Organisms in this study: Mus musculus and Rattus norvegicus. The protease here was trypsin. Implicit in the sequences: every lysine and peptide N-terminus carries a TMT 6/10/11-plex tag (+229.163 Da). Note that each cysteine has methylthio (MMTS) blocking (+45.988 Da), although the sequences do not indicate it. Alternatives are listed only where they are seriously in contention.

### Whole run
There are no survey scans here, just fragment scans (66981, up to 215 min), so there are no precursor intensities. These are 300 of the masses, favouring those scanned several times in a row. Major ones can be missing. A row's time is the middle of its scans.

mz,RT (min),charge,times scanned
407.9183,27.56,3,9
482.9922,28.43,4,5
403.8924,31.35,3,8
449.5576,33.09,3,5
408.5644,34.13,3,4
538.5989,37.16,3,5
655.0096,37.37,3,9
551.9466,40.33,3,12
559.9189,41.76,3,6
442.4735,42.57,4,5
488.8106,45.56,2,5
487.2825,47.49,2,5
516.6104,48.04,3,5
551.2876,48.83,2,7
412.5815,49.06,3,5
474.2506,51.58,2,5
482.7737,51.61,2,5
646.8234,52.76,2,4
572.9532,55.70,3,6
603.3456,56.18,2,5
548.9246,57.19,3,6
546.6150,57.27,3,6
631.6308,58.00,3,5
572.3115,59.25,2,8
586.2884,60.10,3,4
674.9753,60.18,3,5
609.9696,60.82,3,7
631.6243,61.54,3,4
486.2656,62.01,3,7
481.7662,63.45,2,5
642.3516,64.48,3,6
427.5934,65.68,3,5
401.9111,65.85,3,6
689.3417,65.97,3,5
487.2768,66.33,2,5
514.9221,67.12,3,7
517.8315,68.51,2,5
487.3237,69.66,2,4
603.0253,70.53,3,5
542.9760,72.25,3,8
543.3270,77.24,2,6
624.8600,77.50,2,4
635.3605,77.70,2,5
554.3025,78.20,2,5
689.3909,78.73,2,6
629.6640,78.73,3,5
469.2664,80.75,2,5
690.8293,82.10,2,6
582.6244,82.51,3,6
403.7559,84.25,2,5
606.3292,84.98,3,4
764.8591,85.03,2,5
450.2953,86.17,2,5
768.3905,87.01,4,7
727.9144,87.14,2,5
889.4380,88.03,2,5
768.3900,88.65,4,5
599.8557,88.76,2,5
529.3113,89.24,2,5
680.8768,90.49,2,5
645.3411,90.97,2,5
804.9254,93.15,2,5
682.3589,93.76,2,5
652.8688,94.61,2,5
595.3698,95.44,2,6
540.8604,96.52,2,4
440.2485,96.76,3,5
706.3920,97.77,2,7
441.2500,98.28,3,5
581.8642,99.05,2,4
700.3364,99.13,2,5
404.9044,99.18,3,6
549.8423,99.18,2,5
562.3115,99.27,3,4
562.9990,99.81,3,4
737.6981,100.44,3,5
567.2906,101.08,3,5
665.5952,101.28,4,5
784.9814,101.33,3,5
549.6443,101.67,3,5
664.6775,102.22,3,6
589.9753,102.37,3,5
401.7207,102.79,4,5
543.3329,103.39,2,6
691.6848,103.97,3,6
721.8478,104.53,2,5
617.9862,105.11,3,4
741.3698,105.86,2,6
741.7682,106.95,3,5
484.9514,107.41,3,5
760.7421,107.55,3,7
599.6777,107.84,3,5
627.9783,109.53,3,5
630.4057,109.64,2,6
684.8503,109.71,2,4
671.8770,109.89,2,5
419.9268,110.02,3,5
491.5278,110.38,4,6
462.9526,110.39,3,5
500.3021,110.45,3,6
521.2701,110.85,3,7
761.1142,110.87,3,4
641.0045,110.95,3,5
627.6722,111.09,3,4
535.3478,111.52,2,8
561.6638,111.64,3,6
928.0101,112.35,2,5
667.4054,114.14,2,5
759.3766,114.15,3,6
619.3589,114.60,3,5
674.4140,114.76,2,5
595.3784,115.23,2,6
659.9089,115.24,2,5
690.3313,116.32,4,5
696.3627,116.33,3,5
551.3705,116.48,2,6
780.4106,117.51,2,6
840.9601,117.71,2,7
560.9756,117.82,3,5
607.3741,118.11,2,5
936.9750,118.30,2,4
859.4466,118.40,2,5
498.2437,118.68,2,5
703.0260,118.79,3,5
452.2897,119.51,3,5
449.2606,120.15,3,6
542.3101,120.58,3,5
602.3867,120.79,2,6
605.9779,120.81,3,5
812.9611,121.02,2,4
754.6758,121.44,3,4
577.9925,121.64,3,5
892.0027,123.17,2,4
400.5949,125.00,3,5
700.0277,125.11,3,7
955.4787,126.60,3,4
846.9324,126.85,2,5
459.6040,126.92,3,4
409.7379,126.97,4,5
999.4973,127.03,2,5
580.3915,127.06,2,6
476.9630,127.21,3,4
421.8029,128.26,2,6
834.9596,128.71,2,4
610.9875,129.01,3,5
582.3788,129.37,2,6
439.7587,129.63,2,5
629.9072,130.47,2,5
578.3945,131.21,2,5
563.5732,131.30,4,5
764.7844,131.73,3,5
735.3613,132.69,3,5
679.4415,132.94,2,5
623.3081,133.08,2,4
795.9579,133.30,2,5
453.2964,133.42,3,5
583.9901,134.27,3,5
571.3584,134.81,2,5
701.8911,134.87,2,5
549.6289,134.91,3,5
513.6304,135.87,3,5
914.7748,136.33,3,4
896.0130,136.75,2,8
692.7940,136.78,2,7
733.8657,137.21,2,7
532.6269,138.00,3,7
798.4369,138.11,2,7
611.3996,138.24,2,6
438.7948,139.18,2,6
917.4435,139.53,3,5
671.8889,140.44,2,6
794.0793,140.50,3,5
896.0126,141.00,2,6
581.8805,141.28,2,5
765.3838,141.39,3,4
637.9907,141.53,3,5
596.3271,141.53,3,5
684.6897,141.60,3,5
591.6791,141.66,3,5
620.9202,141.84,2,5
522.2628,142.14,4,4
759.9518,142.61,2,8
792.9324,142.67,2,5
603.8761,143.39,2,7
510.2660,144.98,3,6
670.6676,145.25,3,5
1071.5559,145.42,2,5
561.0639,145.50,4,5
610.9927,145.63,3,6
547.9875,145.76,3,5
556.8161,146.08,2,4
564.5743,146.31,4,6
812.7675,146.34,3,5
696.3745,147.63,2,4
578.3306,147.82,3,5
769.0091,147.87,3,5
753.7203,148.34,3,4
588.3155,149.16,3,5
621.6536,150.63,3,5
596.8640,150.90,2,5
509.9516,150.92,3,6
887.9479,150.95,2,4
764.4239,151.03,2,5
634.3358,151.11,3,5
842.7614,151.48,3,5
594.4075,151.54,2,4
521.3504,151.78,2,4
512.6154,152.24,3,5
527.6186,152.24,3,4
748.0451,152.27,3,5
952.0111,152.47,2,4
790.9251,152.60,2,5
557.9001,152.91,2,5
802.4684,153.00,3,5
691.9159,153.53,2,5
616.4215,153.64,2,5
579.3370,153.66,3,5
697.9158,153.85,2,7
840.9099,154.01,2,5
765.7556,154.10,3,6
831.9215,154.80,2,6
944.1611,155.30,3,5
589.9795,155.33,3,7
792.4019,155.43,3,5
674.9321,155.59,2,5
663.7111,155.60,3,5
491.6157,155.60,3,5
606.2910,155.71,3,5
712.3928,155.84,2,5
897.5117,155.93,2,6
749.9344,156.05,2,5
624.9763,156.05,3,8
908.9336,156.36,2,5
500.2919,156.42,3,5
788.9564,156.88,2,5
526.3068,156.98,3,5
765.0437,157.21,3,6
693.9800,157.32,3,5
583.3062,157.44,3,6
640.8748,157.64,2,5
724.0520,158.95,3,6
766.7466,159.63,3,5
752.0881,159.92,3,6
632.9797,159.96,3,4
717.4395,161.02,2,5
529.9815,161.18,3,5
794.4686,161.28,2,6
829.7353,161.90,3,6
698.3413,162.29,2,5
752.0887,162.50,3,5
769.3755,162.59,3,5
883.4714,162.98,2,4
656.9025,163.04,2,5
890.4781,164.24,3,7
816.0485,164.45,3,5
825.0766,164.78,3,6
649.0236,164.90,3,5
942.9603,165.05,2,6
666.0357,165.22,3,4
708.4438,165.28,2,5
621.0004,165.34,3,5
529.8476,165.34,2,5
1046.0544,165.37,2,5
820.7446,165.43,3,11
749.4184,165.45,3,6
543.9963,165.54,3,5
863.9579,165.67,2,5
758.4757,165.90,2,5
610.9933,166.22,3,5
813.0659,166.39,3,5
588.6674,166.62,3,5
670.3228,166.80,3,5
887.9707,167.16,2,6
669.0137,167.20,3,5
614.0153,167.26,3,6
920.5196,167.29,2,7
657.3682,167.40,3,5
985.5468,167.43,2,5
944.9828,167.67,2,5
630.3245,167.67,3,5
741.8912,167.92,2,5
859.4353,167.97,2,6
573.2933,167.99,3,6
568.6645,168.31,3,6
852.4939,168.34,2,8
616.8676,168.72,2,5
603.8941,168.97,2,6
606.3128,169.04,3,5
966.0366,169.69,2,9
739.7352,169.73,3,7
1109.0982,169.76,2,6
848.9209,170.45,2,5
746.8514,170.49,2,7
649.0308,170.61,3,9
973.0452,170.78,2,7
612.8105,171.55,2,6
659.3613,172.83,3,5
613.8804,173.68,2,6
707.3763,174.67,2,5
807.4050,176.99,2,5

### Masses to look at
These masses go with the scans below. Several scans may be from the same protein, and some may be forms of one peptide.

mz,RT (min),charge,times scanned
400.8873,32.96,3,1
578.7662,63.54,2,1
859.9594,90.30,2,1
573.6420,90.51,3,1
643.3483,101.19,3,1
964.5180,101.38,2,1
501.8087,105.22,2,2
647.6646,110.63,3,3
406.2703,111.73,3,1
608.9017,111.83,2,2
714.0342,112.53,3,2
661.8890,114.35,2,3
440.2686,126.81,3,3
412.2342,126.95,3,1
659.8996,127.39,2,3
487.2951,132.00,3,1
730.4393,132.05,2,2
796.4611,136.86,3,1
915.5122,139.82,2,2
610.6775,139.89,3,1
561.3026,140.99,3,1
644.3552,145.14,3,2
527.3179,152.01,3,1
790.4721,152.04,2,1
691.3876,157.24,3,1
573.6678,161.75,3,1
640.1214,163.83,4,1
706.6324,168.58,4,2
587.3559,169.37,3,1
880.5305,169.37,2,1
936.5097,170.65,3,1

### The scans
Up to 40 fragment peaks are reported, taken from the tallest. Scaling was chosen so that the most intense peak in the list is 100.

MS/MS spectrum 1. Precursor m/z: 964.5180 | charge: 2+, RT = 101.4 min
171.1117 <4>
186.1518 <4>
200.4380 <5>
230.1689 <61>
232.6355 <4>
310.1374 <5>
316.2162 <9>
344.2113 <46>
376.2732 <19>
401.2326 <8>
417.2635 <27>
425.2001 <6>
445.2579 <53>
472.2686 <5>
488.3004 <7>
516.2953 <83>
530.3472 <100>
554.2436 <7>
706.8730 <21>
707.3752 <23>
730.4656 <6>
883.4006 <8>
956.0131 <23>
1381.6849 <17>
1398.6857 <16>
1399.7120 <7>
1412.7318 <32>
Peptide candidates:
#1 NTAPPTEEETVPGK	0.90
From: Microtubule-associated protein 4 (Map4, Q5M7W5, Rattus norvegicus)
Assignments: 530.35 is y3, 516.30 is b3, 230.17 is tag ion, 445.26 is b2, 344.21 is b1, 1412.73 is y11, 417.26 is a2, 707.38 is y11(2+) 13C, 706.87 is y11(2+), 376.27 is y1, 1398.69 is b11, 316.22 is a1, 554.24 is int. PPTEE, 488.30 is a3, 730.47 is y5, 425.20 is int. PPTE

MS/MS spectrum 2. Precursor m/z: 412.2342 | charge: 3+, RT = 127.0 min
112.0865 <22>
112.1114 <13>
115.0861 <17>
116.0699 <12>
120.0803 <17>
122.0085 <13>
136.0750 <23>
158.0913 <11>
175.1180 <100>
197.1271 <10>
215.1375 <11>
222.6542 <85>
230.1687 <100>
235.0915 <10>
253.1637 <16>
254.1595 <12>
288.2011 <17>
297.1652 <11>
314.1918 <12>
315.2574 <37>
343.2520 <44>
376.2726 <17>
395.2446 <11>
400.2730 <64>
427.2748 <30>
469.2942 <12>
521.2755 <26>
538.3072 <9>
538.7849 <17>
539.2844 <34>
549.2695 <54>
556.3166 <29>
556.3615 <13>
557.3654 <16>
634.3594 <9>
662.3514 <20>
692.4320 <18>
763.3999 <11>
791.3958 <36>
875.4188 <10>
Peptide candidates:
#1 LGCLEIRR	0.95
From: Focal adhesion kinase 1 (Ptk2, O35346, Rattus norvegicus) (or a close relative)
Assignments: 230.17 is tag ion, 175.12 is y1, 222.65 is y3(2+), 400.27 is b2, 549.27 is b3, 343.25 is b1, 315.26 is a1, 791.40 is b5, 427.27 is y3-NH3, 556.32 is y4-NH3, 521.28 is a3, 112.09 is imm(R-NH3), 662.35 is b4, 314.19 is y2-NH3, 158.09 is y1-NH3, 763.40 is a5, 875.42 is y7-NH3, 634.36 is a4

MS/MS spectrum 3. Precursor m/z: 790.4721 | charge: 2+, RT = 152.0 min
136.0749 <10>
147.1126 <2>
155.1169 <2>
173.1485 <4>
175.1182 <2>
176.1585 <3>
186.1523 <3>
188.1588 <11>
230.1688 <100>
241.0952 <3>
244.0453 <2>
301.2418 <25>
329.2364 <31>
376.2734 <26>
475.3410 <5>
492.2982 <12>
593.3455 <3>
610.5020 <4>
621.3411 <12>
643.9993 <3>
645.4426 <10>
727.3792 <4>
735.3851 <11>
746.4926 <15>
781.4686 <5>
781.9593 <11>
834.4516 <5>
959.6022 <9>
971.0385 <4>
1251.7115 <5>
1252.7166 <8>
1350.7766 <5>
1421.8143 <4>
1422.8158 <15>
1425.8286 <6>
Peptide candidates:
#1 VYENVTGLVK	0.99
From: Focal adhesion kinase 1 (Ptk2, O35346, Rattus norvegicus)
Assignments: 230.17 is tag ion, 329.24 is b1, 376.27 is y1, 301.24 is a1, 746.49 is y5, 621.34 is b3, 492.30 is b2, 781.96 is p-NH3(2+), 735.39 is b4, 136.07 is imm(Y), 645.44 is y4, 959.60 is y7, 1252.72 is y9 13C, 1251.71 is y9, 834.45 is b5, 475.34 is y2, 781.47 is p-H2O(2+), 593.35 is a3

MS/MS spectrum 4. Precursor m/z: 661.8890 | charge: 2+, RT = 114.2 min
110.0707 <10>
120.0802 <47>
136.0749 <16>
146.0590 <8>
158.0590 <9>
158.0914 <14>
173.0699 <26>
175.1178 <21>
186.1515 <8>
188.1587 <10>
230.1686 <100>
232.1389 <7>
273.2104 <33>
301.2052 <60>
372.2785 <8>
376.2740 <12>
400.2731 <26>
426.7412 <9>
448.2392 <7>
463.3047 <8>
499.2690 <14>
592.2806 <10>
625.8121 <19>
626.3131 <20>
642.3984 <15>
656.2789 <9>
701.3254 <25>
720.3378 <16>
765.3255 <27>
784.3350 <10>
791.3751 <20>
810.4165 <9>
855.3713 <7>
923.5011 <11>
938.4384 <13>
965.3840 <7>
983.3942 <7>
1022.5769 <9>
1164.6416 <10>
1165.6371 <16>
Peptide candidates:
#1 AVIEMSSK	0.99
From: Focal adhesion kinase 1 (Ptk2, O35346, Rattus norvegicus)
Assignments: 230.17 is tag ion, 301.21 is b1, 273.21 is a1, 400.27 is b2, 642.40 is b4, 376.27 is y1, 923.50 is y6, 1022.58 is y7, 810.42 is y5, 463.30 is y2, 372.28 is a2

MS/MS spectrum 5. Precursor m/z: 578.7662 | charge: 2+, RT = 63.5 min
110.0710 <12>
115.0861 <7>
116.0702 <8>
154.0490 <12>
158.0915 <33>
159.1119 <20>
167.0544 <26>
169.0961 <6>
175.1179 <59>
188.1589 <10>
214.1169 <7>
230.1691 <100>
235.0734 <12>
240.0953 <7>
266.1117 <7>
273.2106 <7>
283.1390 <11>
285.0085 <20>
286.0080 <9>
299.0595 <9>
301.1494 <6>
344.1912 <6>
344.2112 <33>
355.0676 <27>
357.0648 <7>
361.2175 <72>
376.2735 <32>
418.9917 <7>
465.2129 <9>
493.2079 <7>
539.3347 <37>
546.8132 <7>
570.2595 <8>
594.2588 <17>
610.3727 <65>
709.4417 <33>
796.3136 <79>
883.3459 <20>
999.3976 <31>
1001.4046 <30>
Peptide candidates:
#1 NCTSDSVR	0.99
From: Focal adhesion kinase 1 (Ptk2, O35346, Rattus norvegicus)
Assignments: 230.17 is tag ion, 796.31 is b5, 361.22 is y3, 175.12 is y1, 158.09 is y1-NH3, 344.21 is b1, 883.35 is b6, 594.26 is b3, 465.21 is a2, 493.21 is b2, 344.19 is y3-NH3

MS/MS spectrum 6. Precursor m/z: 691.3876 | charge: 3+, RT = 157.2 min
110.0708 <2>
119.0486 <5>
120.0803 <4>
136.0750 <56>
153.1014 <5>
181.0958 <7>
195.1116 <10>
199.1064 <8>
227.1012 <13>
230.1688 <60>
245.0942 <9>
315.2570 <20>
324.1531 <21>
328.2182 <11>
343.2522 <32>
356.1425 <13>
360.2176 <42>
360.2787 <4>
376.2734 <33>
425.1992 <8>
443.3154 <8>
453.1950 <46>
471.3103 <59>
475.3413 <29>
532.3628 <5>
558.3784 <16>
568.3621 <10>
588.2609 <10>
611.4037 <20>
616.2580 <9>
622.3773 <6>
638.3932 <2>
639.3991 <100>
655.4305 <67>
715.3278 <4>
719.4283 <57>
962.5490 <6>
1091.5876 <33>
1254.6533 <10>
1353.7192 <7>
Peptide candidates:
#1 IQPAPPEEYVPM(ox)VK	0.99
From: Focal adhesion kinase 1 (Ptk2, O35346, Rattus norvegicus)
Assignments: 639.40 is b4, 655.43 is y4-CH4SO, 230.17 is tag ion, 471.31 is b2, 719.43 is y4, 136.08 is imm(Y), 453.20 is int. PPEE, 360.22 is y4(2+), 376.27 is y1, 1091.59 is b8, 343.25 is b1, 475.34 is y2, 324.15 is int. PPE, 611.40 is a4, 315.26 is a1, 558.38 is y3-CH4SO, 227.10 is int. PE, 356.14 is int. PEE, 328.22 is y4-CH4SO(2+), 1254.65 is b9, 195.11 is int. PP, 568.36 is b3, 616.26 is int. PPEEY, 245.09 is int. PM(ox), 199.11 is int. PE-CO, 443.32 is a2, 1353.72 is b10, 962.55 is b7, 622.38 is y3, 715.33 is int. PPEEYV

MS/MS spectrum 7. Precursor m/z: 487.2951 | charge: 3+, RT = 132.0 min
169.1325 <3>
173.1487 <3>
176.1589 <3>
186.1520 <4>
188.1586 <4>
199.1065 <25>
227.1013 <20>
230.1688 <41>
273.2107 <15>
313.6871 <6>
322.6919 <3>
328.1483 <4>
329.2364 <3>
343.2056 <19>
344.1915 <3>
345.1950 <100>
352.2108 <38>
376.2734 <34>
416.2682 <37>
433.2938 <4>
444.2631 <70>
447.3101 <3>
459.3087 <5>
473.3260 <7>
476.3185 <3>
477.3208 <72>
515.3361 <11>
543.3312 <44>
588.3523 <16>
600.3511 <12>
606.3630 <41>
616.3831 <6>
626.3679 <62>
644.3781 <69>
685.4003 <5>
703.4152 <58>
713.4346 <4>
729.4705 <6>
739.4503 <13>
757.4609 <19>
Peptide candidates:
#1 DVVTLPETK	0.99
From: Microtubule-associated protein 4 (Map4, Q5M7W5, Rattus norvegicus)
Assignments: 345.20 is b1, 477.32 is y2, 444.26 is b2, 644.38 is b4, 626.37 is b4-H2O, 703.42 is y4, 543.33 is b3, 606.36 is y3, 230.17 is tag ion, 352.21 is y4(2+), 416.27 is a2, 376.27 is y1, 199.11 is int. PE-CO, 227.10 is int. PE, 343.21 is y4-H2O(2+), 757.46 is b5, 588.35 is y3-H2O, 739.45 is b5-H2O, 515.34 is a3, 616.38 is a4, 729.47 is a5, 685.40 is y4-H2O, 459.31 is y2-H2O, 328.15 is int. PET

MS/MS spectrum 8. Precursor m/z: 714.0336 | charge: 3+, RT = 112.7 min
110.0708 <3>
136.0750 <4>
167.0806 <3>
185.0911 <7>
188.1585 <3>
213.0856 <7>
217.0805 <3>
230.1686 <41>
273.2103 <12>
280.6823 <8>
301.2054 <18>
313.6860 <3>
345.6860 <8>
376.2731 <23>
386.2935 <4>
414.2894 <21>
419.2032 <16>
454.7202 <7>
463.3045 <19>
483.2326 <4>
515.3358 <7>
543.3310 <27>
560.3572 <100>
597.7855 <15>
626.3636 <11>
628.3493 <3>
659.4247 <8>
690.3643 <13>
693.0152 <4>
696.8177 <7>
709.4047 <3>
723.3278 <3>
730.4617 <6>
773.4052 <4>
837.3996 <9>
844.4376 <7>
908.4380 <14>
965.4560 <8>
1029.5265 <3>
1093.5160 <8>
Peptide candidates:
#1 ALEM(ox)M(ox)AGQTTDAVPSK	0.99
From: Microtubule-associated protein 4 (Map4, Q5M7W5, Rattus norvegicus)
Assignments: 560.36 is y3, 230.17 is tag ion, 543.33 is b3, 376.27 is y1, 414.29 is b2, 463.30 is y2, 301.21 is b1, 908.44 is b6, 690.36 is b4, 273.21 is a1, 626.36 is b4-CH4SO, 837.40 is b5, 965.46 is b7, 1093.52 is b8, 659.42 is y4, 280.68 is y3(2+), 844.44 is b6-CH4SO, 185.09 is int. PS, 515.34 is a3, 730.46 is y5, 386.29 is a2, 773.41 is b5-CH4SO, 167.08 is int. PS-H2O, 217.08 is int. TD

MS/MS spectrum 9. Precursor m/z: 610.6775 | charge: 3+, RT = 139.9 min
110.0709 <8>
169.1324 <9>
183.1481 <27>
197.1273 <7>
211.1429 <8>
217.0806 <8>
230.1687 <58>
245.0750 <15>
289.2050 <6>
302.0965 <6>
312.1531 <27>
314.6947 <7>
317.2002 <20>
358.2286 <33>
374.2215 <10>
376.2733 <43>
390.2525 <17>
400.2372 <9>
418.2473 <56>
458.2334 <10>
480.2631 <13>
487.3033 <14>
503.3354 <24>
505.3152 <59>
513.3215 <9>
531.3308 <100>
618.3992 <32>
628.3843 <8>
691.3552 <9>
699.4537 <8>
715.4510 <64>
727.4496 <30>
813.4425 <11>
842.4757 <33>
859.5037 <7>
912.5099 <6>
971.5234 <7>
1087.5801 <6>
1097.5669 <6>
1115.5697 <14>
Peptide candidates:
#1 STLPVDEGSPLEK	0.99
From: Microtubule-associated protein 4 (Map4, Q5M7W5, Rattus norvegicus)
Assignments: 531.33 is b3, 715.45 is y4, 505.32 is y2, 230.17 is tag ion, 418.25 is b2, 376.27 is y1, 842.48 is b6, 358.23 is y4(2+), 618.40 is y3, 727.45 is b5, 183.15 is int. LP-CO, 312.15 is int. PVD, 503.34 is a3, 317.20 is b1, 390.25 is a2, 245.08 is int. DE, 487.30 is y2-H2O, 1115.57 is b9, 400.24 is b2-H2O, 169.13 is int. PV-CO, 513.32 is b3-H2O, 699.45 is a5, 211.14 is int. LP, 628.38 is b4, 217.08 is int. DE-CO, 859.50 is y6, 197.13 is int. PV, 971.52 is b7, 1087.58 is a9, 1097.57 is b9-H2O, 302.10 is int. DEG, 289.21 is a1

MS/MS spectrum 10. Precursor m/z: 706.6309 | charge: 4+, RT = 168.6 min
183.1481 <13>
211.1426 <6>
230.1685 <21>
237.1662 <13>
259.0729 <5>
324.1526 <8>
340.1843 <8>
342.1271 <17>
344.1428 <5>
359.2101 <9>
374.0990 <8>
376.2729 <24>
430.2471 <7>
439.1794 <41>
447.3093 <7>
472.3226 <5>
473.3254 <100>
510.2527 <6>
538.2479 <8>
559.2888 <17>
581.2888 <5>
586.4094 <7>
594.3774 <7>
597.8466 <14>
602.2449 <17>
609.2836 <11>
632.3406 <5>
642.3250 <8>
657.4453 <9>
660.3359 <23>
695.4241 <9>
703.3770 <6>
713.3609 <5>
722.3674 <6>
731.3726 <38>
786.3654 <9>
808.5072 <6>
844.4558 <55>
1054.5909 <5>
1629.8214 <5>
Peptide candidates:
#1 EAETALPIEM(ox)DLAPPEDVALPK	0.99
From: Microtubule-associated protein 4 (Map4, Q5M7W5, Rattus norvegicus)
Assignments: 473.33 is y2, 844.46 is b6, 439.18 is int. PPED, 731.37 is b5, 376.27 is y1, 660.34 is b4, 230.17 is tag ion, 342.13 is int. PED, 559.29 is b3, 602.24 is int. PIEM(ox)D, 597.85 is y9(2+), 237.17 is y2(2+), 183.15 is int. LP-CO, 609.28 is int. PPEDVA, 657.45 is y4, 359.21 is b1, 324.15 is int. PPE, 642.33 is b4-H2O, 538.25 is int. PPEDV, 340.18 is int. PIE, 586.41 is y3, 430.25 is b2, 211.14 is int. LP, 703.38 is a5, 1054.59 is b8, 713.36 is b5-H2O, 1629.82 is b13, 344.14 is int. EDV, 632.34 is a4

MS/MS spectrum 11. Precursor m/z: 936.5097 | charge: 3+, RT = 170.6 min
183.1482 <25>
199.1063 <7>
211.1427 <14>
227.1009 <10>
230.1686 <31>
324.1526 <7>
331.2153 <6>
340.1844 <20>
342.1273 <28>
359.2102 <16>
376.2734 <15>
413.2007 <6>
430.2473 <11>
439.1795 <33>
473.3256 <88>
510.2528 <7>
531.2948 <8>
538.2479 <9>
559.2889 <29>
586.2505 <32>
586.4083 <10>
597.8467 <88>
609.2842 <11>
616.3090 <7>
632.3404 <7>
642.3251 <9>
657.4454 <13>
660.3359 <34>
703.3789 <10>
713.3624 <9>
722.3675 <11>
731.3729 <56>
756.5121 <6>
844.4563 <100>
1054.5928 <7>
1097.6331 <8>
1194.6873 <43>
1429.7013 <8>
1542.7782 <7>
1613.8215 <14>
Compared with scan 10, the neutral mass is about 15.99 Da lighter. Recurring here: that scan's b5, b6, b8, y1, y2, y3, y4 and y9(2+). Moved by the same mass: that scan's b13 to 1613.82.
Peptide candidates:
#1 EAETALPIEMDLAPPEDVALPK	0.99
From: Microtubule-associated protein 4 (Map4, Q5M7W5, Rattus norvegicus)
Assignments: 844.46 is b6, 597.85 is y9(2+), 473.33 is y2, 731.37 is b5, 1194.69 is y9, 660.34 is b4, 439.18 is int. PPED, 586.25 is int. PIEMD, 230.17 is tag ion, 559.29 is b3, 342.13 is int. PED, 183.15 is int. LP-CO, 340.18 is int. PIE, 359.21 is b1, 376.27 is y1, 211.14 is int. LP, 1613.82 is b13, 657.45 is y4, 609.28 is int. PPEDVA, 430.25 is b2, 227.10 is int. PE, 586.41 is y3, 703.38 is a5, 642.33 is b4-H2O, 538.25 is int. PPEDV, 713.36 is b5-H2O, 1429.70 is b11, 531.29 is a3, 1097.63 is y8, 1054.59 is b8, 199.11 is int. PE-CO, 324.15 is int. PPE, 632.34 is a4, 1542.78 is b12, 331.22 is a1, 756.51 is y5

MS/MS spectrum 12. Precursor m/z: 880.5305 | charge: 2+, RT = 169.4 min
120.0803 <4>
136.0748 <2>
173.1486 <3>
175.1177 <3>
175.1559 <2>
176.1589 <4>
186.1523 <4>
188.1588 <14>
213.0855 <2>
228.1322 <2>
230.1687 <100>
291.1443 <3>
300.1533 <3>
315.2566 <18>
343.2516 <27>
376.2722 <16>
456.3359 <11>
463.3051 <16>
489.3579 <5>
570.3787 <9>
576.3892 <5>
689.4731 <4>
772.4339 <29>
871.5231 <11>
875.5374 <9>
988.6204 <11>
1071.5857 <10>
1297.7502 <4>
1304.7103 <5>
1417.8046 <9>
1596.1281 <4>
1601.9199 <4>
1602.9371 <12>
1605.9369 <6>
Peptide candidates:
#1 LLNSDLGELISK	0.99
From: Focal adhesion kinase 1 (Ptk2, O35346, Rattus norvegicus)
Assignments: 230.17 is tag ion, 772.43 is b5, 343.25 is b1, 315.26 is a1, 376.27 is y1, 463.31 is y2, 456.34 is b2, 871.52 is p-H2O(2+), 988.62 is y7, 1071.59 is b8, 570.38 is b3, 1417.80 is y11, 875.54 is y6, 1304.71 is y10, 576.39 is y3, 689.47 is y4, 1297.75 is b10, 300.15 is int. LGE, 228.13 is int. LN

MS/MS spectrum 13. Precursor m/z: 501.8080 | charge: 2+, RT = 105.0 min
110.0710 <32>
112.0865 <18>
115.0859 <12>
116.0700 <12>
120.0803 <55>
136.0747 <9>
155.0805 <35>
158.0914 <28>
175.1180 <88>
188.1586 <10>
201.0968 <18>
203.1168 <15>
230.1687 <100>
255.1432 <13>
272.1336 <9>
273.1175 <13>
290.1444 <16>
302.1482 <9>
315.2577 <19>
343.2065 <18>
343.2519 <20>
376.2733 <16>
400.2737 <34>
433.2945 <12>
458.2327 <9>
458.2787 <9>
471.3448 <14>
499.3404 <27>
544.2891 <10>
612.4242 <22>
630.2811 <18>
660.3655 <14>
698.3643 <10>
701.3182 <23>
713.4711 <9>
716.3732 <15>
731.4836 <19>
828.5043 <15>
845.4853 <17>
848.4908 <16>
Peptide candidates: unidentified

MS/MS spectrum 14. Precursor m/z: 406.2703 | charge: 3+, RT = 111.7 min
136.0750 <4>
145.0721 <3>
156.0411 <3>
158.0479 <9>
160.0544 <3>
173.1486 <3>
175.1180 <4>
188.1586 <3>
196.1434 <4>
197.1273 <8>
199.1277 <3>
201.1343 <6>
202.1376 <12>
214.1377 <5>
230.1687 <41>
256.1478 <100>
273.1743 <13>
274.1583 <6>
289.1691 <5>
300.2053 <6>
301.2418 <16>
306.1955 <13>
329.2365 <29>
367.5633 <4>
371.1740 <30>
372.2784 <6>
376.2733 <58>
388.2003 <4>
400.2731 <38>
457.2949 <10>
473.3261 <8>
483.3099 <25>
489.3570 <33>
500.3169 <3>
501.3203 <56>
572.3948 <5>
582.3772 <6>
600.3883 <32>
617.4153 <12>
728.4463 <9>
Peptide candidates:
#1 VATVQIK	0.98
From: Microtubule-associated protein 4 (Map4, Q5M7W5, Rattus norvegicus)
Assignments: 376.27 is y1, 501.32 is b3, 230.17 is tag ion, 400.27 is b2, 489.36 is y2, 600.39 is b4, 329.24 is b1, 483.31 is b3-H2O, 301.24 is a1, 617.42 is y3, 728.45 is b5, 473.33 is a3, 582.38 is b4-H2O, 372.28 is a2, 572.39 is a4

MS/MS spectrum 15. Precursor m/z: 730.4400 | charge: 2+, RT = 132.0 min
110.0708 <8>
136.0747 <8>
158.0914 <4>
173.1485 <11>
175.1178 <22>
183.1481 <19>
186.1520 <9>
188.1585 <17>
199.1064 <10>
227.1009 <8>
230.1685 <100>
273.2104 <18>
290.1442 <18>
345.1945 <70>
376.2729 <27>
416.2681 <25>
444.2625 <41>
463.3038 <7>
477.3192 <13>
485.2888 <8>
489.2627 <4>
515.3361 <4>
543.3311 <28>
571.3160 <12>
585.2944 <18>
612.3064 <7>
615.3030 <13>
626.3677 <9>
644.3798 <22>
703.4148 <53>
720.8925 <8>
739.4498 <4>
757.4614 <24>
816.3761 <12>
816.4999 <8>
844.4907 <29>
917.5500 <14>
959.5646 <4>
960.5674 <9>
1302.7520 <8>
Same neutral mass as scan 7, in a different charge state and at about the same time. Shared peaks include that scan's b1, b2, b3, b4, b5, y1, y2 and y4.
Peptide candidates:
#1 DVVTLPETK	0.99
From: Microtubule-associated protein 4 (Map4, Q5M7W5, Rattus norvegicus)
Assignments: 230.17 is tag ion, 345.19 is b1, 703.41 is y4, 444.26 is b2, 543.33 is b3, 376.27 is y1, 416.27 is a2, 757.46 is b5, 644.38 is b4, 917.55 is y6, 477.32 is y2, 199.11 is int. PE-CO, 626.37 is b4-H2O, 816.50 is y5, 227.10 is int. PE, 739.45 is b5-H2O, 515.34 is a3

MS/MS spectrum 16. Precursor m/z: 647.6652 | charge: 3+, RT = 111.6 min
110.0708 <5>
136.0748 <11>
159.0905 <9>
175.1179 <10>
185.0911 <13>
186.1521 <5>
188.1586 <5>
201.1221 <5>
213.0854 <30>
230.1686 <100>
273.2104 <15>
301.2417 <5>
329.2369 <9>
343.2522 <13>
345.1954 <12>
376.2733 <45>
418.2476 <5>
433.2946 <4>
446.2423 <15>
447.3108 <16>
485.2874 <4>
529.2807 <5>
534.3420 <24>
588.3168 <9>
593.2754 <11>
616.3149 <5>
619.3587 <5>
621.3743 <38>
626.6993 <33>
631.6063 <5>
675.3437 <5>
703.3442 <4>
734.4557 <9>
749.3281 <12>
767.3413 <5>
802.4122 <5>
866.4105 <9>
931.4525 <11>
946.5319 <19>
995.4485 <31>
Peptide candidates:
#1 DTM(ox)SSVEPDISSAK	0.99
From: Microtubule-associated protein 4 (Map4, Q5M7W5, Rattus norvegicus)
Assignments: 230.17 is tag ion, 376.27 is y1, 621.37 is y4, 995.45 is b7, 213.09 is int. PD, 534.34 is y3, 946.53 is y7, 447.31 is y2, 446.24 is b2, 185.09 is int. PD-CO, 345.20 is b1, 749.33 is b5-H2O, 931.45 is b7-CH4SO, 593.28 is b3, 866.41 is b6, 734.46 is y5, 767.34 is b5, 418.25 is a2, 529.28 is b3-CH4SO, 201.12 is int. IS, 802.41 is b6-CH4SO, 616.31 is b4-CH4SO, 703.34 is b5-CH4SO

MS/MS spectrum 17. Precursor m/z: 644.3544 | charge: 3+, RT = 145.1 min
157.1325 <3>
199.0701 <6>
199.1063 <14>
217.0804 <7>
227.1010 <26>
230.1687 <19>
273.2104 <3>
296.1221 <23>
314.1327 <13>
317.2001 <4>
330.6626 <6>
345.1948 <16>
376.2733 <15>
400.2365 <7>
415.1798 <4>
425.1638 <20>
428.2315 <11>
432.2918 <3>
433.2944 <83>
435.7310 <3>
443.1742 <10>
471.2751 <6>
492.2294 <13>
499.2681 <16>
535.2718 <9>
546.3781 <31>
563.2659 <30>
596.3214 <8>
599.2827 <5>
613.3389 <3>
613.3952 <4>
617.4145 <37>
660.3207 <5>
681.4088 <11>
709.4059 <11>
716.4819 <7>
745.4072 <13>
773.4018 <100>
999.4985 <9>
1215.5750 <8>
Peptide candidates:
#1 DM(ox)APLPESEVALGK	0.99
From: Microtubule-associated protein 4 (Map4, Q5M7W5, Rattus norvegicus)
Assignments: 773.40 is b5, 433.29 is y2, 617.41 is y4, 546.38 is y3, 563.27 is b3, 227.10 is int. PE, 296.12 is int. PES-H2O, 230.17 is tag ion, 499.27 is b3-CH4SO, 345.19 is b1, 376.27 is y1, 199.11 is int. PE-CO, 745.41 is a5, 492.23 is b2, 314.13 is int. PES, 709.41 is b5-CH4SO, 428.23 is b2-CH4SO, 443.17 is int. PESE, 535.27 is a3, 999.50 is b7, 1215.58 is b9, 596.32 is b4-CH4SO, 217.08 is int. ES, 716.48 is y5, 199.07 is int. ES-H2O, 660.32 is b4, 317.20 is a1

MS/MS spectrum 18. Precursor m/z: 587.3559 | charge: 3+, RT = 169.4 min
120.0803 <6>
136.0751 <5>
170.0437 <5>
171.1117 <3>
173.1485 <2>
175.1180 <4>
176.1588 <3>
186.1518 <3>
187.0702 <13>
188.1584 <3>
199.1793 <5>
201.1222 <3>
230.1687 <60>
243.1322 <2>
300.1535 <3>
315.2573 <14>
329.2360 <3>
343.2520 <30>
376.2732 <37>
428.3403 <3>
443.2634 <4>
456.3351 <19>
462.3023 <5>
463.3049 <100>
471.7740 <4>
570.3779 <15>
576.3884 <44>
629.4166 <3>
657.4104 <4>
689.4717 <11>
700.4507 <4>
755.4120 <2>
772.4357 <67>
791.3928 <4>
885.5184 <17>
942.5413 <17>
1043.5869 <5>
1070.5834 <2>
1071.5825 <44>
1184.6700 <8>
The same neutral mass as scan 12, in a different charge state and at about the same time. Recurring here: scan 12's b2, b3, b5, b8, y1, y2, y3 and y4.
Peptide candidates:
#1 LLNSDLGELISK	0.99
From: Focal adhesion kinase 1 (Ptk2, O35346, Rattus norvegicus)
Assignments: 463.30 is y2, 772.44 is b5, 230.17 is tag ion, 576.39 is y3, 1071.58 is b8, 376.27 is y1, 343.25 is b1, 456.34 is b2, 942.54 is b7, 885.52 is b6, 570.38 is b3, 315.26 is a1, 187.07 is int. GE, 689.47 is y4, 1184.67 is b9, 1043.59 is a8, 657.41 is b4, 201.12 is int. IS, 629.42 is a4, 300.15 is int. LGE, 171.11 is int. LG, 428.34 is a2, 755.41 is b5-NH3, 243.13 is int. EL

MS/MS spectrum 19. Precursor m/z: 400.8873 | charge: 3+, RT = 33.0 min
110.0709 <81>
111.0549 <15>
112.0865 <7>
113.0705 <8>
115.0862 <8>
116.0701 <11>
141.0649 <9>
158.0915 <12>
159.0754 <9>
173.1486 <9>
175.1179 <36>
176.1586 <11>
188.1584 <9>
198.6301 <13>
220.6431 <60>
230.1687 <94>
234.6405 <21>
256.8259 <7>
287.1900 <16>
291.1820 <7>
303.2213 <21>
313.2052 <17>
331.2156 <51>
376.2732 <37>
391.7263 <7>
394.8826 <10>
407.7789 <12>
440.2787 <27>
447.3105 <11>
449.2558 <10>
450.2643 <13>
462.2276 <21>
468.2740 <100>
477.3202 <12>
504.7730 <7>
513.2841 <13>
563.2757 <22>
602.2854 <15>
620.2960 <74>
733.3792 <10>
Peptide candidates:
#1 THLGTGTER	0.99
From: Focal adhesion kinase 1 (Ptk2, O35346, Rattus norvegicus)
Assignments: 468.27 is b2, 230.17 is tag ion, 110.07 is imm(H), 620.30 is y6, 331.22 is b1, 175.12 is y1, 440.28 is a2, 563.28 is y5, 303.22 is a1, 462.23 is y4, 234.64 is b2(2+), 602.29 is y6-H2O, 450.26 is b2-H2O, 158.09 is y1-NH3, 733.38 is y7, 394.88 is p-H2O(3+), 141.06 is int. GT-H2O, 159.08 is int. GT, 291.18 is b3(2+), 112.09 is imm(R-NH3)

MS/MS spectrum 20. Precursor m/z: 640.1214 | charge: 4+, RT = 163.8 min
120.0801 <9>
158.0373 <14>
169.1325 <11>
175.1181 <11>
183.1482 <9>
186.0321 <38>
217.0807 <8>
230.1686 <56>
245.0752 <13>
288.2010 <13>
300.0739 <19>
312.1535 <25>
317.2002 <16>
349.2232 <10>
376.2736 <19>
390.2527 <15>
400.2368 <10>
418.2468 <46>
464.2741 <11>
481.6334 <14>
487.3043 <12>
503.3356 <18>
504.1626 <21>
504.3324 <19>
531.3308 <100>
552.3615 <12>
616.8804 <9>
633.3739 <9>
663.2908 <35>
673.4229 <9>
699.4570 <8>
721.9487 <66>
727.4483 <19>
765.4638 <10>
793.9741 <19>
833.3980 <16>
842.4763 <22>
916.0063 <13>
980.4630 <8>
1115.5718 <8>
Relative to scan 9, the neutral mass is about 727.45 Da heavier. Recurring here: that scan's b1, b2, b3, b5, b6, b9 and y1. Moved by the same mass, divided by the ion's charge: scan 9's y4(2+) to 721.95 (y8(2+) here).
Peptide candidates:
#1 STLPVDEGSPLEKLEQK	0.99
From: Microtubule-associated protein 4 (Map4, Q5M7W5, Rattus norvegicus)
Assignments: 531.33 is b3, 721.95 is y8(2+), 230.17 is tag ion, 418.25 is b2, 312.15 is int. PVD, 842.48 is b6, 376.27 is y1, 504.33 is y2, 727.45 is b5, 793.97 is y10(2+), 503.34 is a3, 317.20 is b1, 390.25 is a2, 481.63 is y8(3+), 916.01 is y12(2+), 245.08 is int. DE, 487.30 is y2-NH3, 552.36 is y5(2+), 400.24 is b2-H2O, 765.46 is y9(2+), 633.37 is y3, 673.42 is y7(2+), 616.88 is y6(2+), 217.08 is int. DE-CO, 1115.57 is b9, 699.46 is a5

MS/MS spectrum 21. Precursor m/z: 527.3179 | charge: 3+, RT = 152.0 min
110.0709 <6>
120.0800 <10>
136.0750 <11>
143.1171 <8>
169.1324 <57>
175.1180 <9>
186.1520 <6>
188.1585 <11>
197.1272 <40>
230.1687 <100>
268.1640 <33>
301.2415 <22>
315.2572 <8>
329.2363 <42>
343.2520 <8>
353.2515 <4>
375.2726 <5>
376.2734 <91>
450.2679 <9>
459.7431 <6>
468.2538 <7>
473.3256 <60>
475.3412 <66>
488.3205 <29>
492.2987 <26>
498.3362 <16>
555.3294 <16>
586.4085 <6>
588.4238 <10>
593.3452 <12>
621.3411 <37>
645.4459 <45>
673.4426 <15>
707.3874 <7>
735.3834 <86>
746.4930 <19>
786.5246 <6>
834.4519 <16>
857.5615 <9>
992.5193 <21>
The same neutral mass as scan 3, at another charge and at about the same time. Recurring here: that scan's b2, b3, b4, b5, y1, y2, y4 and y5.
Peptide candidates:
#1 VYENVTGLVK	0.99
From: Focal adhesion kinase 1 (Ptk2, O35346, Rattus norvegicus)
Assignments: 230.17 is tag ion, 376.27 is y1, 735.38 is b4, 475.34 is y2, 645.45 is y4, 329.24 is b1, 621.34 is b3, 492.30 is b2, 301.24 is a1, 992.52 is b7, 746.49 is y5, 834.45 is b5, 593.35 is a3, 136.08 is imm(Y), 588.42 is y3, 707.39 is a4

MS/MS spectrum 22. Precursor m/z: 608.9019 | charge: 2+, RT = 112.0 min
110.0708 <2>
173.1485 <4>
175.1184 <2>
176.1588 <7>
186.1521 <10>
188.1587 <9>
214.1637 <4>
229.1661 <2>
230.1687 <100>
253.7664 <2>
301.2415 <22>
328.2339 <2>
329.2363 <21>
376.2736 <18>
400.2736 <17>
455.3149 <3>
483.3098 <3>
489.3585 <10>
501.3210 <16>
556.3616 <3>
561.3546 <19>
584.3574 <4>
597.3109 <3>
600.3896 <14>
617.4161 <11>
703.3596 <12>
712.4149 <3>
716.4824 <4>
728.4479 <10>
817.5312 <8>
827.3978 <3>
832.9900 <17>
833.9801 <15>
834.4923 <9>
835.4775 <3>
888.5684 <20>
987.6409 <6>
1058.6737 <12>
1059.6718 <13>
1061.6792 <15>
Same neutral mass as scan 14, at another charge and at about the same time. The peaks in common include scan 14's b1, b2, b3, b4, b5, y1, y2 and y3.
Peptide candidates:
#1 VATVQIK	0.99
From: Microtubule-associated protein 4 (Map4, Q5M7W5, Rattus norvegicus)
Assignments: 230.17 is tag ion, 301.24 is a1, 329.24 is b1, 888.57 is y6, 376.27 is y1, 400.27 is b2, 501.32 is b3, 600.39 is b4, 617.42 is y3, 489.36 is y2, 728.45 is b5, 817.53 is y5, 716.48 is y4, 483.31 is b3-H2O

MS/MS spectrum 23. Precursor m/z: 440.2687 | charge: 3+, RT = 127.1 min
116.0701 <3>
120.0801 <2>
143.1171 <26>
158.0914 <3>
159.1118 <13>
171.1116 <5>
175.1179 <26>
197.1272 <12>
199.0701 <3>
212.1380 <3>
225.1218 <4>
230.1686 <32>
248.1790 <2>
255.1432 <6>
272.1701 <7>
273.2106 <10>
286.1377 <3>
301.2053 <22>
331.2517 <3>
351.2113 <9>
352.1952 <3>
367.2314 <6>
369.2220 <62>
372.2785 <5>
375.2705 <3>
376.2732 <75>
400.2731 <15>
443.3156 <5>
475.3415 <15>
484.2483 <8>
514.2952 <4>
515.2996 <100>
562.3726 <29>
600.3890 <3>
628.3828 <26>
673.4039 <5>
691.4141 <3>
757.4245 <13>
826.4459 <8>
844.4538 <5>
Peptide candidates:
#1 AVDLESVK	0.99
From: Microtubule-associated protein 4 (Map4, Q5M7W5, Rattus norvegicus)
Assignments: 515.30 is b3, 376.27 is y1, 230.17 is tag ion, 562.37 is y3, 628.38 is b4, 301.21 is b1, 400.27 is b2, 475.34 is y2, 757.42 is b5, 273.21 is a1, 826.45 is b6-H2O, 673.40 is y4-H2O, 372.28 is a2, 844.45 is b6, 600.39 is a4, 691.41 is y4

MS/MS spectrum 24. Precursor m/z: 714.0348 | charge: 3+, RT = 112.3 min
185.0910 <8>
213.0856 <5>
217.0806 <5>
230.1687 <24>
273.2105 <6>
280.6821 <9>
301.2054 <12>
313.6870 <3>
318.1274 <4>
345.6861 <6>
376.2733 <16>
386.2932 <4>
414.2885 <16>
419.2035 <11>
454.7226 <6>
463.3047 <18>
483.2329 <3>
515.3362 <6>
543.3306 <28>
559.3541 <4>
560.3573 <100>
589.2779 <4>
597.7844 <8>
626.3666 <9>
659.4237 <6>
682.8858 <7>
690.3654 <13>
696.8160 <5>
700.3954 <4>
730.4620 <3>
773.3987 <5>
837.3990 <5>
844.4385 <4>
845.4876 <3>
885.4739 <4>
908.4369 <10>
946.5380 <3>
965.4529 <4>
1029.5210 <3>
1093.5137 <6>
The same precursor as scan 8 and at about the same time. Shared peaks include that scan's b7, b8, y1, y2, y3, y3(2+), y4 and y5.
Peptide candidates:
#1 ALEM(ox)M(ox)AGQTTDAVPSK	0.99
From: Microtubule-associated protein 4 (Map4, Q5M7W5, Rattus norvegicus)
Assignments: 560.36 is y3, 543.33 is b3, 230.17 is tag ion, 463.30 is y2, 414.29 is b2, 376.27 is y1, 690.37 is b4, 301.21 is b1, 908.44 is b6, 626.37 is b4-CH4SO, 280.68 is y3(2+), 185.09 is int. PS, 659.42 is y4, 1093.51 is b8, 515.34 is a3, 273.21 is a1, 217.08 is int. TD, 773.40 is b5-CH4SO, 837.40 is b5, 965.45 is b7, 386.29 is a2, 844.44 is b6-CH4SO, 318.13 is int. TTD, 845.49 is y6, 1029.52 is b8-CH4SO, 946.54 is y7, 730.46 is y5

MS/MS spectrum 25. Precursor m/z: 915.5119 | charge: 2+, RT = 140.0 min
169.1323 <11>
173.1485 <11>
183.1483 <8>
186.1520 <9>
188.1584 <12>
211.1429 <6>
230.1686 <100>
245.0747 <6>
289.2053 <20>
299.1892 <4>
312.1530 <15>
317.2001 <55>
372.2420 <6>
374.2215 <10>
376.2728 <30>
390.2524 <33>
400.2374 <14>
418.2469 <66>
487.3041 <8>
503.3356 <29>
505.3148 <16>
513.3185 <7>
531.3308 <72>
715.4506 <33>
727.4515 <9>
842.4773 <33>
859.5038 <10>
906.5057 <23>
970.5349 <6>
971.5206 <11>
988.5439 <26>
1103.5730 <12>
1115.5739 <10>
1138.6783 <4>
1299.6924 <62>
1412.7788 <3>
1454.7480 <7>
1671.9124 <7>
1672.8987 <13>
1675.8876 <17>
The same neutral mass as scan 9, in a different charge state and at about the same time. The peaks in common include scan 9's b5, b6, b7, b9, y1, y2, y4 and y6.
Peptide candidates:
#1 STLPVDEGSPLEK	0.99
From: Microtubule-associated protein 4 (Map4, Q5M7W5, Rattus norvegicus)
Assignments: 230.17 is tag ion, 531.33 is b3, 418.25 is b2, 1299.69 is y10, 317.20 is b1, 390.25 is a2, 715.45 is y4, 842.48 is b6, 376.27 is y1, 503.34 is a3, 988.54 is y7, 906.51 is p-H2O(2+), 289.21 is a1, 505.31 is y2, 312.15 is int. PVD, 400.24 is b2-H2O, 1103.57 is y8, 971.52 is b7, 859.50 is y6, 1115.57 is b9, 727.45 is b5, 487.30 is y2-H2O, 183.15 is int. LP-CO, 1454.75 is b12, 513.32 is b3-H2O, 211.14 is int. LP, 245.07 is int. DE, 970.53 is y7-H2O, 1412.78 is y11

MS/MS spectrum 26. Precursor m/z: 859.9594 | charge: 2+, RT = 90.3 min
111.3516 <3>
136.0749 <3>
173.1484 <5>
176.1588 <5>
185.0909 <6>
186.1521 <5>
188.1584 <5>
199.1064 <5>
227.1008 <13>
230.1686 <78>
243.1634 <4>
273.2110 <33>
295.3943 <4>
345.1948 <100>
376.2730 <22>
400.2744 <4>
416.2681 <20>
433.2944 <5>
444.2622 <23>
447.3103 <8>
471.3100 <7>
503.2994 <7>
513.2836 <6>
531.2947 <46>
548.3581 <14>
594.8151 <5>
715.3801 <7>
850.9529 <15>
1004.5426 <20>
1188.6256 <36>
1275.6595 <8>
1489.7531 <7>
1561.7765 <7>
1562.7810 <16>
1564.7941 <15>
Peptide candidates:
#1 DVSPSPETETAK	0.99
From: Microtubule-associated protein 4 (Map4, Q5M7W5, Rattus norvegicus)
Assignments: 345.19 is b1, 230.17 is tag ion, 531.29 is b3, 1188.63 is y9, 444.26 is b2, 376.27 is y1, 1004.54 is y7, 416.27 is a2, 850.95 is p-H2O(2+), 548.36 is y3, 227.10 is int. PE, 447.31 is y2, 1275.66 is y10, 503.30 is a3, 715.38 is b5, 185.09 is int. SP, 513.28 is b3-H2O, 594.82 is y9(2+), 199.11 is int. PE-CO

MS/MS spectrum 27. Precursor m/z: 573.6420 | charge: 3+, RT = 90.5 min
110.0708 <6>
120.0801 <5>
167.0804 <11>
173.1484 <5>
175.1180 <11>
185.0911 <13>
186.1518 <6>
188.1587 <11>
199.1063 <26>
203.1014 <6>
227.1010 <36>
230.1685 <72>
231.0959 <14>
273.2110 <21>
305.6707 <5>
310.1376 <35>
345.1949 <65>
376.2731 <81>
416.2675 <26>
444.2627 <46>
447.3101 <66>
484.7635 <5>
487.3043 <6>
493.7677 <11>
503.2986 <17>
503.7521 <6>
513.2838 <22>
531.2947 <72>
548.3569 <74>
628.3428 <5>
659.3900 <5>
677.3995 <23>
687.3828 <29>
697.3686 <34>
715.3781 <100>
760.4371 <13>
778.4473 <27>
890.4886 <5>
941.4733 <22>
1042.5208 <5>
The same neutral mass as scan 26, in a different charge state and at about the same time. The peaks in common include scan 26's b1, b2, b3, b5, y1, y2 and y3.
Peptide candidates:
#1 DVSPSPETETAK	0.99
From: Microtubule-associated protein 4 (Map4, Q5M7W5, Rattus norvegicus)
Assignments: 715.38 is b5, 376.27 is y1, 548.36 is y3, 230.17 is tag ion, 531.29 is b3, 447.31 is y2, 345.19 is b1, 444.26 is b2, 227.10 is int. PE, 697.37 is b5-H2O, 687.38 is a5, 778.45 is y5, 199.11 is int. PE-CO, 416.27 is a2, 677.40 is y4, 513.28 is b3-H2O, 941.47 is b7, 503.30 is a3, 231.10 is int. ET, 185.09 is int. SP, 760.44 is y5-H2O, 493.77 is y7-H2O(2+), 167.08 is int. SP-H2O, 203.10 is int. ET-CO, 659.39 is y4-H2O, 1042.52 is b8, 628.34 is b4

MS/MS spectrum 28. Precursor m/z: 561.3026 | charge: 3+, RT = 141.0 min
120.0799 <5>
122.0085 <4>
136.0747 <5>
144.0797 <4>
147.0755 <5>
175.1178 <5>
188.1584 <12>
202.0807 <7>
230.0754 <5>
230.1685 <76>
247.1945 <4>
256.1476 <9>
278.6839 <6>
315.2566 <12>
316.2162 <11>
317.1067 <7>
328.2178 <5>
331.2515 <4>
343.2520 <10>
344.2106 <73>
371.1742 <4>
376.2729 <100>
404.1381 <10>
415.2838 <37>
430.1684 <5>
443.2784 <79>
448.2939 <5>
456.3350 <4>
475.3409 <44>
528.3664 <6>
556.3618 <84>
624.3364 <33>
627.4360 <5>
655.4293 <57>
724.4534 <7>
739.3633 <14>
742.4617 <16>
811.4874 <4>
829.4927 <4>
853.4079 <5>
Peptide candidates:
#1 NVLVSSNDCVK	0.99
From: Focal adhesion kinase 1 (Ptk2, O35346, Rattus norvegicus)
Assignments: 376.27 is y1, 556.36 is b3, 443.28 is b2, 230.17 is tag ion, 344.21 is b1, 655.43 is b4, 475.34 is y2, 415.28 is a2, 624.34 is y3, 742.46 is b5, 739.36 is y4, 316.22 is a1, 404.14 is int. SSND, 724.45 is b5-H2O, 202.08 is int. SN, 317.11 is int. SND, 528.37 is a3, 230.08 is int. ND, 853.41 is y5, 627.44 is a4, 811.49 is b6-H2O, 829.49 is b6

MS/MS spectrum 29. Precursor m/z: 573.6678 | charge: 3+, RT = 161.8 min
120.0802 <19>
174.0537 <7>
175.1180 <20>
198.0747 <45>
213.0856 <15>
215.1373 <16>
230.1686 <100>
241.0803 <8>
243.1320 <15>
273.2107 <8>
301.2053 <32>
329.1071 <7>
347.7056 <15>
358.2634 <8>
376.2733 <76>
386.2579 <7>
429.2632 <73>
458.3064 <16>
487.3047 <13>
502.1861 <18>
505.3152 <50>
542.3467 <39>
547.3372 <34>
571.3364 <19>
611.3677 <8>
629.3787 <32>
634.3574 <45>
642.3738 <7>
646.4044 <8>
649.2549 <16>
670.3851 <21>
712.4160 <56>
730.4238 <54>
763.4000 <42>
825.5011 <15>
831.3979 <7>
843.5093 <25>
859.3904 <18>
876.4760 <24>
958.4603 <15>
Peptide candidates:
#1 AQLSTILEEEK	0.99
From: Focal adhesion kinase 1 (Ptk2, O35346, Rattus norvegicus)
Assignments: 230.17 is tag ion, 376.27 is y1, 429.26 is b2, 712.42 is b5-H2O, 730.42 is b5, 505.32 is y2, 634.36 is y3, 763.40 is y4, 542.35 is b3, 629.38 is b4, 301.21 is b1, 843.51 is b6, 876.48 is y5, 215.14 is int. TI, 825.50 is b6-H2O, 243.13 is int. LE, 487.30 is y2-H2O, 611.37 is b4-H2O, 358.26 is y1-H2O, 273.21 is a1

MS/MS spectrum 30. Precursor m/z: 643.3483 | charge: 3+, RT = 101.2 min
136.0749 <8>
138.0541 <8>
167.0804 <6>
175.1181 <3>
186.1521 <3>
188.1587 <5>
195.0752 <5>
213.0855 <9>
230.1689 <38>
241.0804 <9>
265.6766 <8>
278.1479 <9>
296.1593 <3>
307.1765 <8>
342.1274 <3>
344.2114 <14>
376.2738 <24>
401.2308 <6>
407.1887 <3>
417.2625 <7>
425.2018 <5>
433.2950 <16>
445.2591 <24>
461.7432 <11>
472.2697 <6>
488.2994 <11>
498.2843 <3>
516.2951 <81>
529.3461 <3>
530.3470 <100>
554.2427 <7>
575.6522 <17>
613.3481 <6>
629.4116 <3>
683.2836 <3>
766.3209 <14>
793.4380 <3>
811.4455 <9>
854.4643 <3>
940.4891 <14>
The same neutral mass as scan 1, at another charge and at about the same time. Shared peaks include scan 1's b1, b2, b3, y1 and y3.
Peptide candidates:
#1 NTAPPTEEETVPGK	0.99
From: Microtubule-associated protein 4 (Map4, Q5M7W5, Rattus norvegicus)
Assignments: 530.35 is y3, 516.30 is b3, 230.17 is tag ion, 376.27 is y1, 445.26 is b2, 433.30 is y2, 344.21 is b1, 940.49 is b7, 488.30 is a3, 811.45 is b6, 278.15 is int. PPT-H2O, 265.68 is y3(2+), 417.26 is a2, 554.24 is int. PPTEE, 613.35 is b4, 425.20 is int. PPTE, 683.28 is int. PPTEEE, 296.16 is int. PPT, 793.44 is b6-H2O, 629.41 is y4, 498.28 is b3-H2O

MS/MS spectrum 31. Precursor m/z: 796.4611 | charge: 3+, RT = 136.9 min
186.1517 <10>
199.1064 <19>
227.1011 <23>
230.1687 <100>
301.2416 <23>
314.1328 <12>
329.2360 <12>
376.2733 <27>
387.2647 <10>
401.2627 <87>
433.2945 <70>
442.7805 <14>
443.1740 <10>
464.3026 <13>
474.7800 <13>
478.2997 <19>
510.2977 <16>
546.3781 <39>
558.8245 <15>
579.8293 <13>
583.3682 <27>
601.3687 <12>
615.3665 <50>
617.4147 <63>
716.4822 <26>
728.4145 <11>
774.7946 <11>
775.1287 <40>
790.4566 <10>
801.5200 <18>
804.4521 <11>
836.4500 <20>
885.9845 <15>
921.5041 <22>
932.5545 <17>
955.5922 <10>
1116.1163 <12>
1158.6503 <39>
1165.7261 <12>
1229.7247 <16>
Relative to scan 17, the neutral mass is about 456.32 Da heavier. The peaks in common include that scan's y1, y2, y3, y4 and y5. Shifted by that mass: that scan's b1 to 801.52 (b3 here), b5 to 1229.72 (b7 here).
Peptide candidates:
#1 VKDM(ox)APLPESEVALGK	0.99
From: Microtubule-associated protein 4 (Map4, Q5M7W5, Rattus norvegicus)
Assignments: 230.17 is tag ion, 401.26 is b3(2+), 433.29 is y2, 617.41 is y4, 615.37 is b7(2+), 775.13 is p-CH4SO(3+), 546.38 is y3, 1158.65 is y9, 376.27 is y1, 716.48 is y5, 301.24 is a1, 227.10 is int. PE, 921.50 is b13(2+), 836.45 is b11(2+), 199.11 is int. PE-CO, 801.52 is b3, 932.55 is y7, 510.30 is b5(2+), 1229.72 is b7, 885.98 is b12(2+), 558.82 is b6(2+), 474.78 is b4(2+), 579.83 is y9(2+), 1165.73 is b7-CH4SO, 314.13 is int. PES, 329.24 is b1, 728.41 is b9(2+), 955.59 is b5-CH4SO, 790.46 is p-H2O(3+), 443.17 is int. PESE

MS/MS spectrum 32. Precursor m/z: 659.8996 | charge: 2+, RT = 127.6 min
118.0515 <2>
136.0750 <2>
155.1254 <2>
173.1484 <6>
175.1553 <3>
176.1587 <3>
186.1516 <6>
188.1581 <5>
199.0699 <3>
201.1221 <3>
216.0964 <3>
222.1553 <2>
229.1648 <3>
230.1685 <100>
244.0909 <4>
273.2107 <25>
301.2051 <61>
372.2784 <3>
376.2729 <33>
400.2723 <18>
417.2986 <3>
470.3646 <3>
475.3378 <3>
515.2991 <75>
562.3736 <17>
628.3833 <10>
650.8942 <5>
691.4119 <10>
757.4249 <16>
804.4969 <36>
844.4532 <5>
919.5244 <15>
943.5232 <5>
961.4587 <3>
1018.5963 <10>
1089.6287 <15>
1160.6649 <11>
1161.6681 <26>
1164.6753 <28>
Same neutral mass as scan 23, in a different charge state and at about the same time. Shared peaks include that scan's b3, b4, b5, b6, y1, y2, y3 and y4.
Peptide candidates:
#1 AVDLESVK	0.99
From: Microtubule-associated protein 4 (Map4, Q5M7W5, Rattus norvegicus)
Assignments: 230.17 is tag ion, 515.30 is b3, 301.21 is b1, 804.50 is y5, 376.27 is y1, 273.21 is a1, 400.27 is b2, 562.37 is y3, 757.42 is b5, 919.52 is y6, 1018.60 is y7, 628.38 is b4, 691.41 is y4, 844.45 is b6, 650.89 is p-H2O(2+), 943.52 is b7, 372.28 is a2, 475.34 is y2

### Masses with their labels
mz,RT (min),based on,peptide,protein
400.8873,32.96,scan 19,THLGTGTER,Ptk2
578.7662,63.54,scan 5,NCTSDSVR,Ptk2
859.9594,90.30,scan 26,DVSPSPETETAK,Map4
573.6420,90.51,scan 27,DVSPSPETETAK,Map4
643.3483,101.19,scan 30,NTAPPTEEETVPGK,Map4
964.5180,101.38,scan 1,NTAPPTEEETVPGK,Map4
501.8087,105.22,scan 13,no label,-
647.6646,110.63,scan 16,DTM(ox)SSVEPDISSAK,Map4
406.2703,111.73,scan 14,VATVQIK,Map4
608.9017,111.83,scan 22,VATVQIK,Map4
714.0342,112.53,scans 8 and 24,ALEM(ox)M(ox)AGQTTDAVPSK,Map4
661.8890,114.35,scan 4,AVIEMSSK,Ptk2
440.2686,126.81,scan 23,AVDLESVK,Map4
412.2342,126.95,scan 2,LGCLEIRR,Ptk2 (or a close relative)
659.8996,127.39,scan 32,AVDLESVK,Map4
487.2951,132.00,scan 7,DVVTLPETK,Map4
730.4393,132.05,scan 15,DVVTLPETK,Map4
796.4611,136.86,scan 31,VKDM(ox)APLPESEVALGK,Map4
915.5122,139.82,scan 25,STLPVDEGSPLEK,Map4
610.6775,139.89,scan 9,STLPVDEGSPLEK,Map4
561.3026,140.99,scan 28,NVLVSSNDCVK,Ptk2
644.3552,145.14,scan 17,DM(ox)APLPESEVALGK,Map4
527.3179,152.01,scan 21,VYENVTGLVK,Ptk2
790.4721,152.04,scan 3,VYENVTGLVK,Ptk2
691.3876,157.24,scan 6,IQPAPPEEYVPM(ox)VK,Ptk2
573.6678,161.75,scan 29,AQLSTILEEEK,Ptk2
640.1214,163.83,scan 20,STLPVDEGSPLEKLEQK,Map4
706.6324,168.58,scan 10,EAETALPIEM(ox)DLAPPEDVALPK,Map4
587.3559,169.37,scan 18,LLNSDLGELISK,Ptk2
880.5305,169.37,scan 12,LLNSDLGELISK,Ptk2
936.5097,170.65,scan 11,EAETALPIEMDLAPPEDVALPK,Map4

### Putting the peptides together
- Scans 1, 7, 8, 9, 10, 11, 14, 15, 16, 17, 20, 22, 23, 24, 25, 26, 27, 30, 31 and 32: 12 peptides of Microtubule-associated protein 4 (Map4, Q5M7W5, Rattus norvegicus). These scans cover residues 226-233, 240-255, 320-347, 354-375, 474-498, 518-529, 559-565 and 610-626 of its 1057 residues.
- Scans 2, 3, 4, 5, 6, 12, 18, 19, 21, 28 and 29: 9 peptides of Focal adhesion kinase 1 (Ptk2, O35346, Rattus norvegicus). These scans cover residues 20-28, 171-178, 458-465, 551-561, 674-684, 927-958 and 992-1003 of its 1055 residues. 1 of the peptides could also come from a close relative.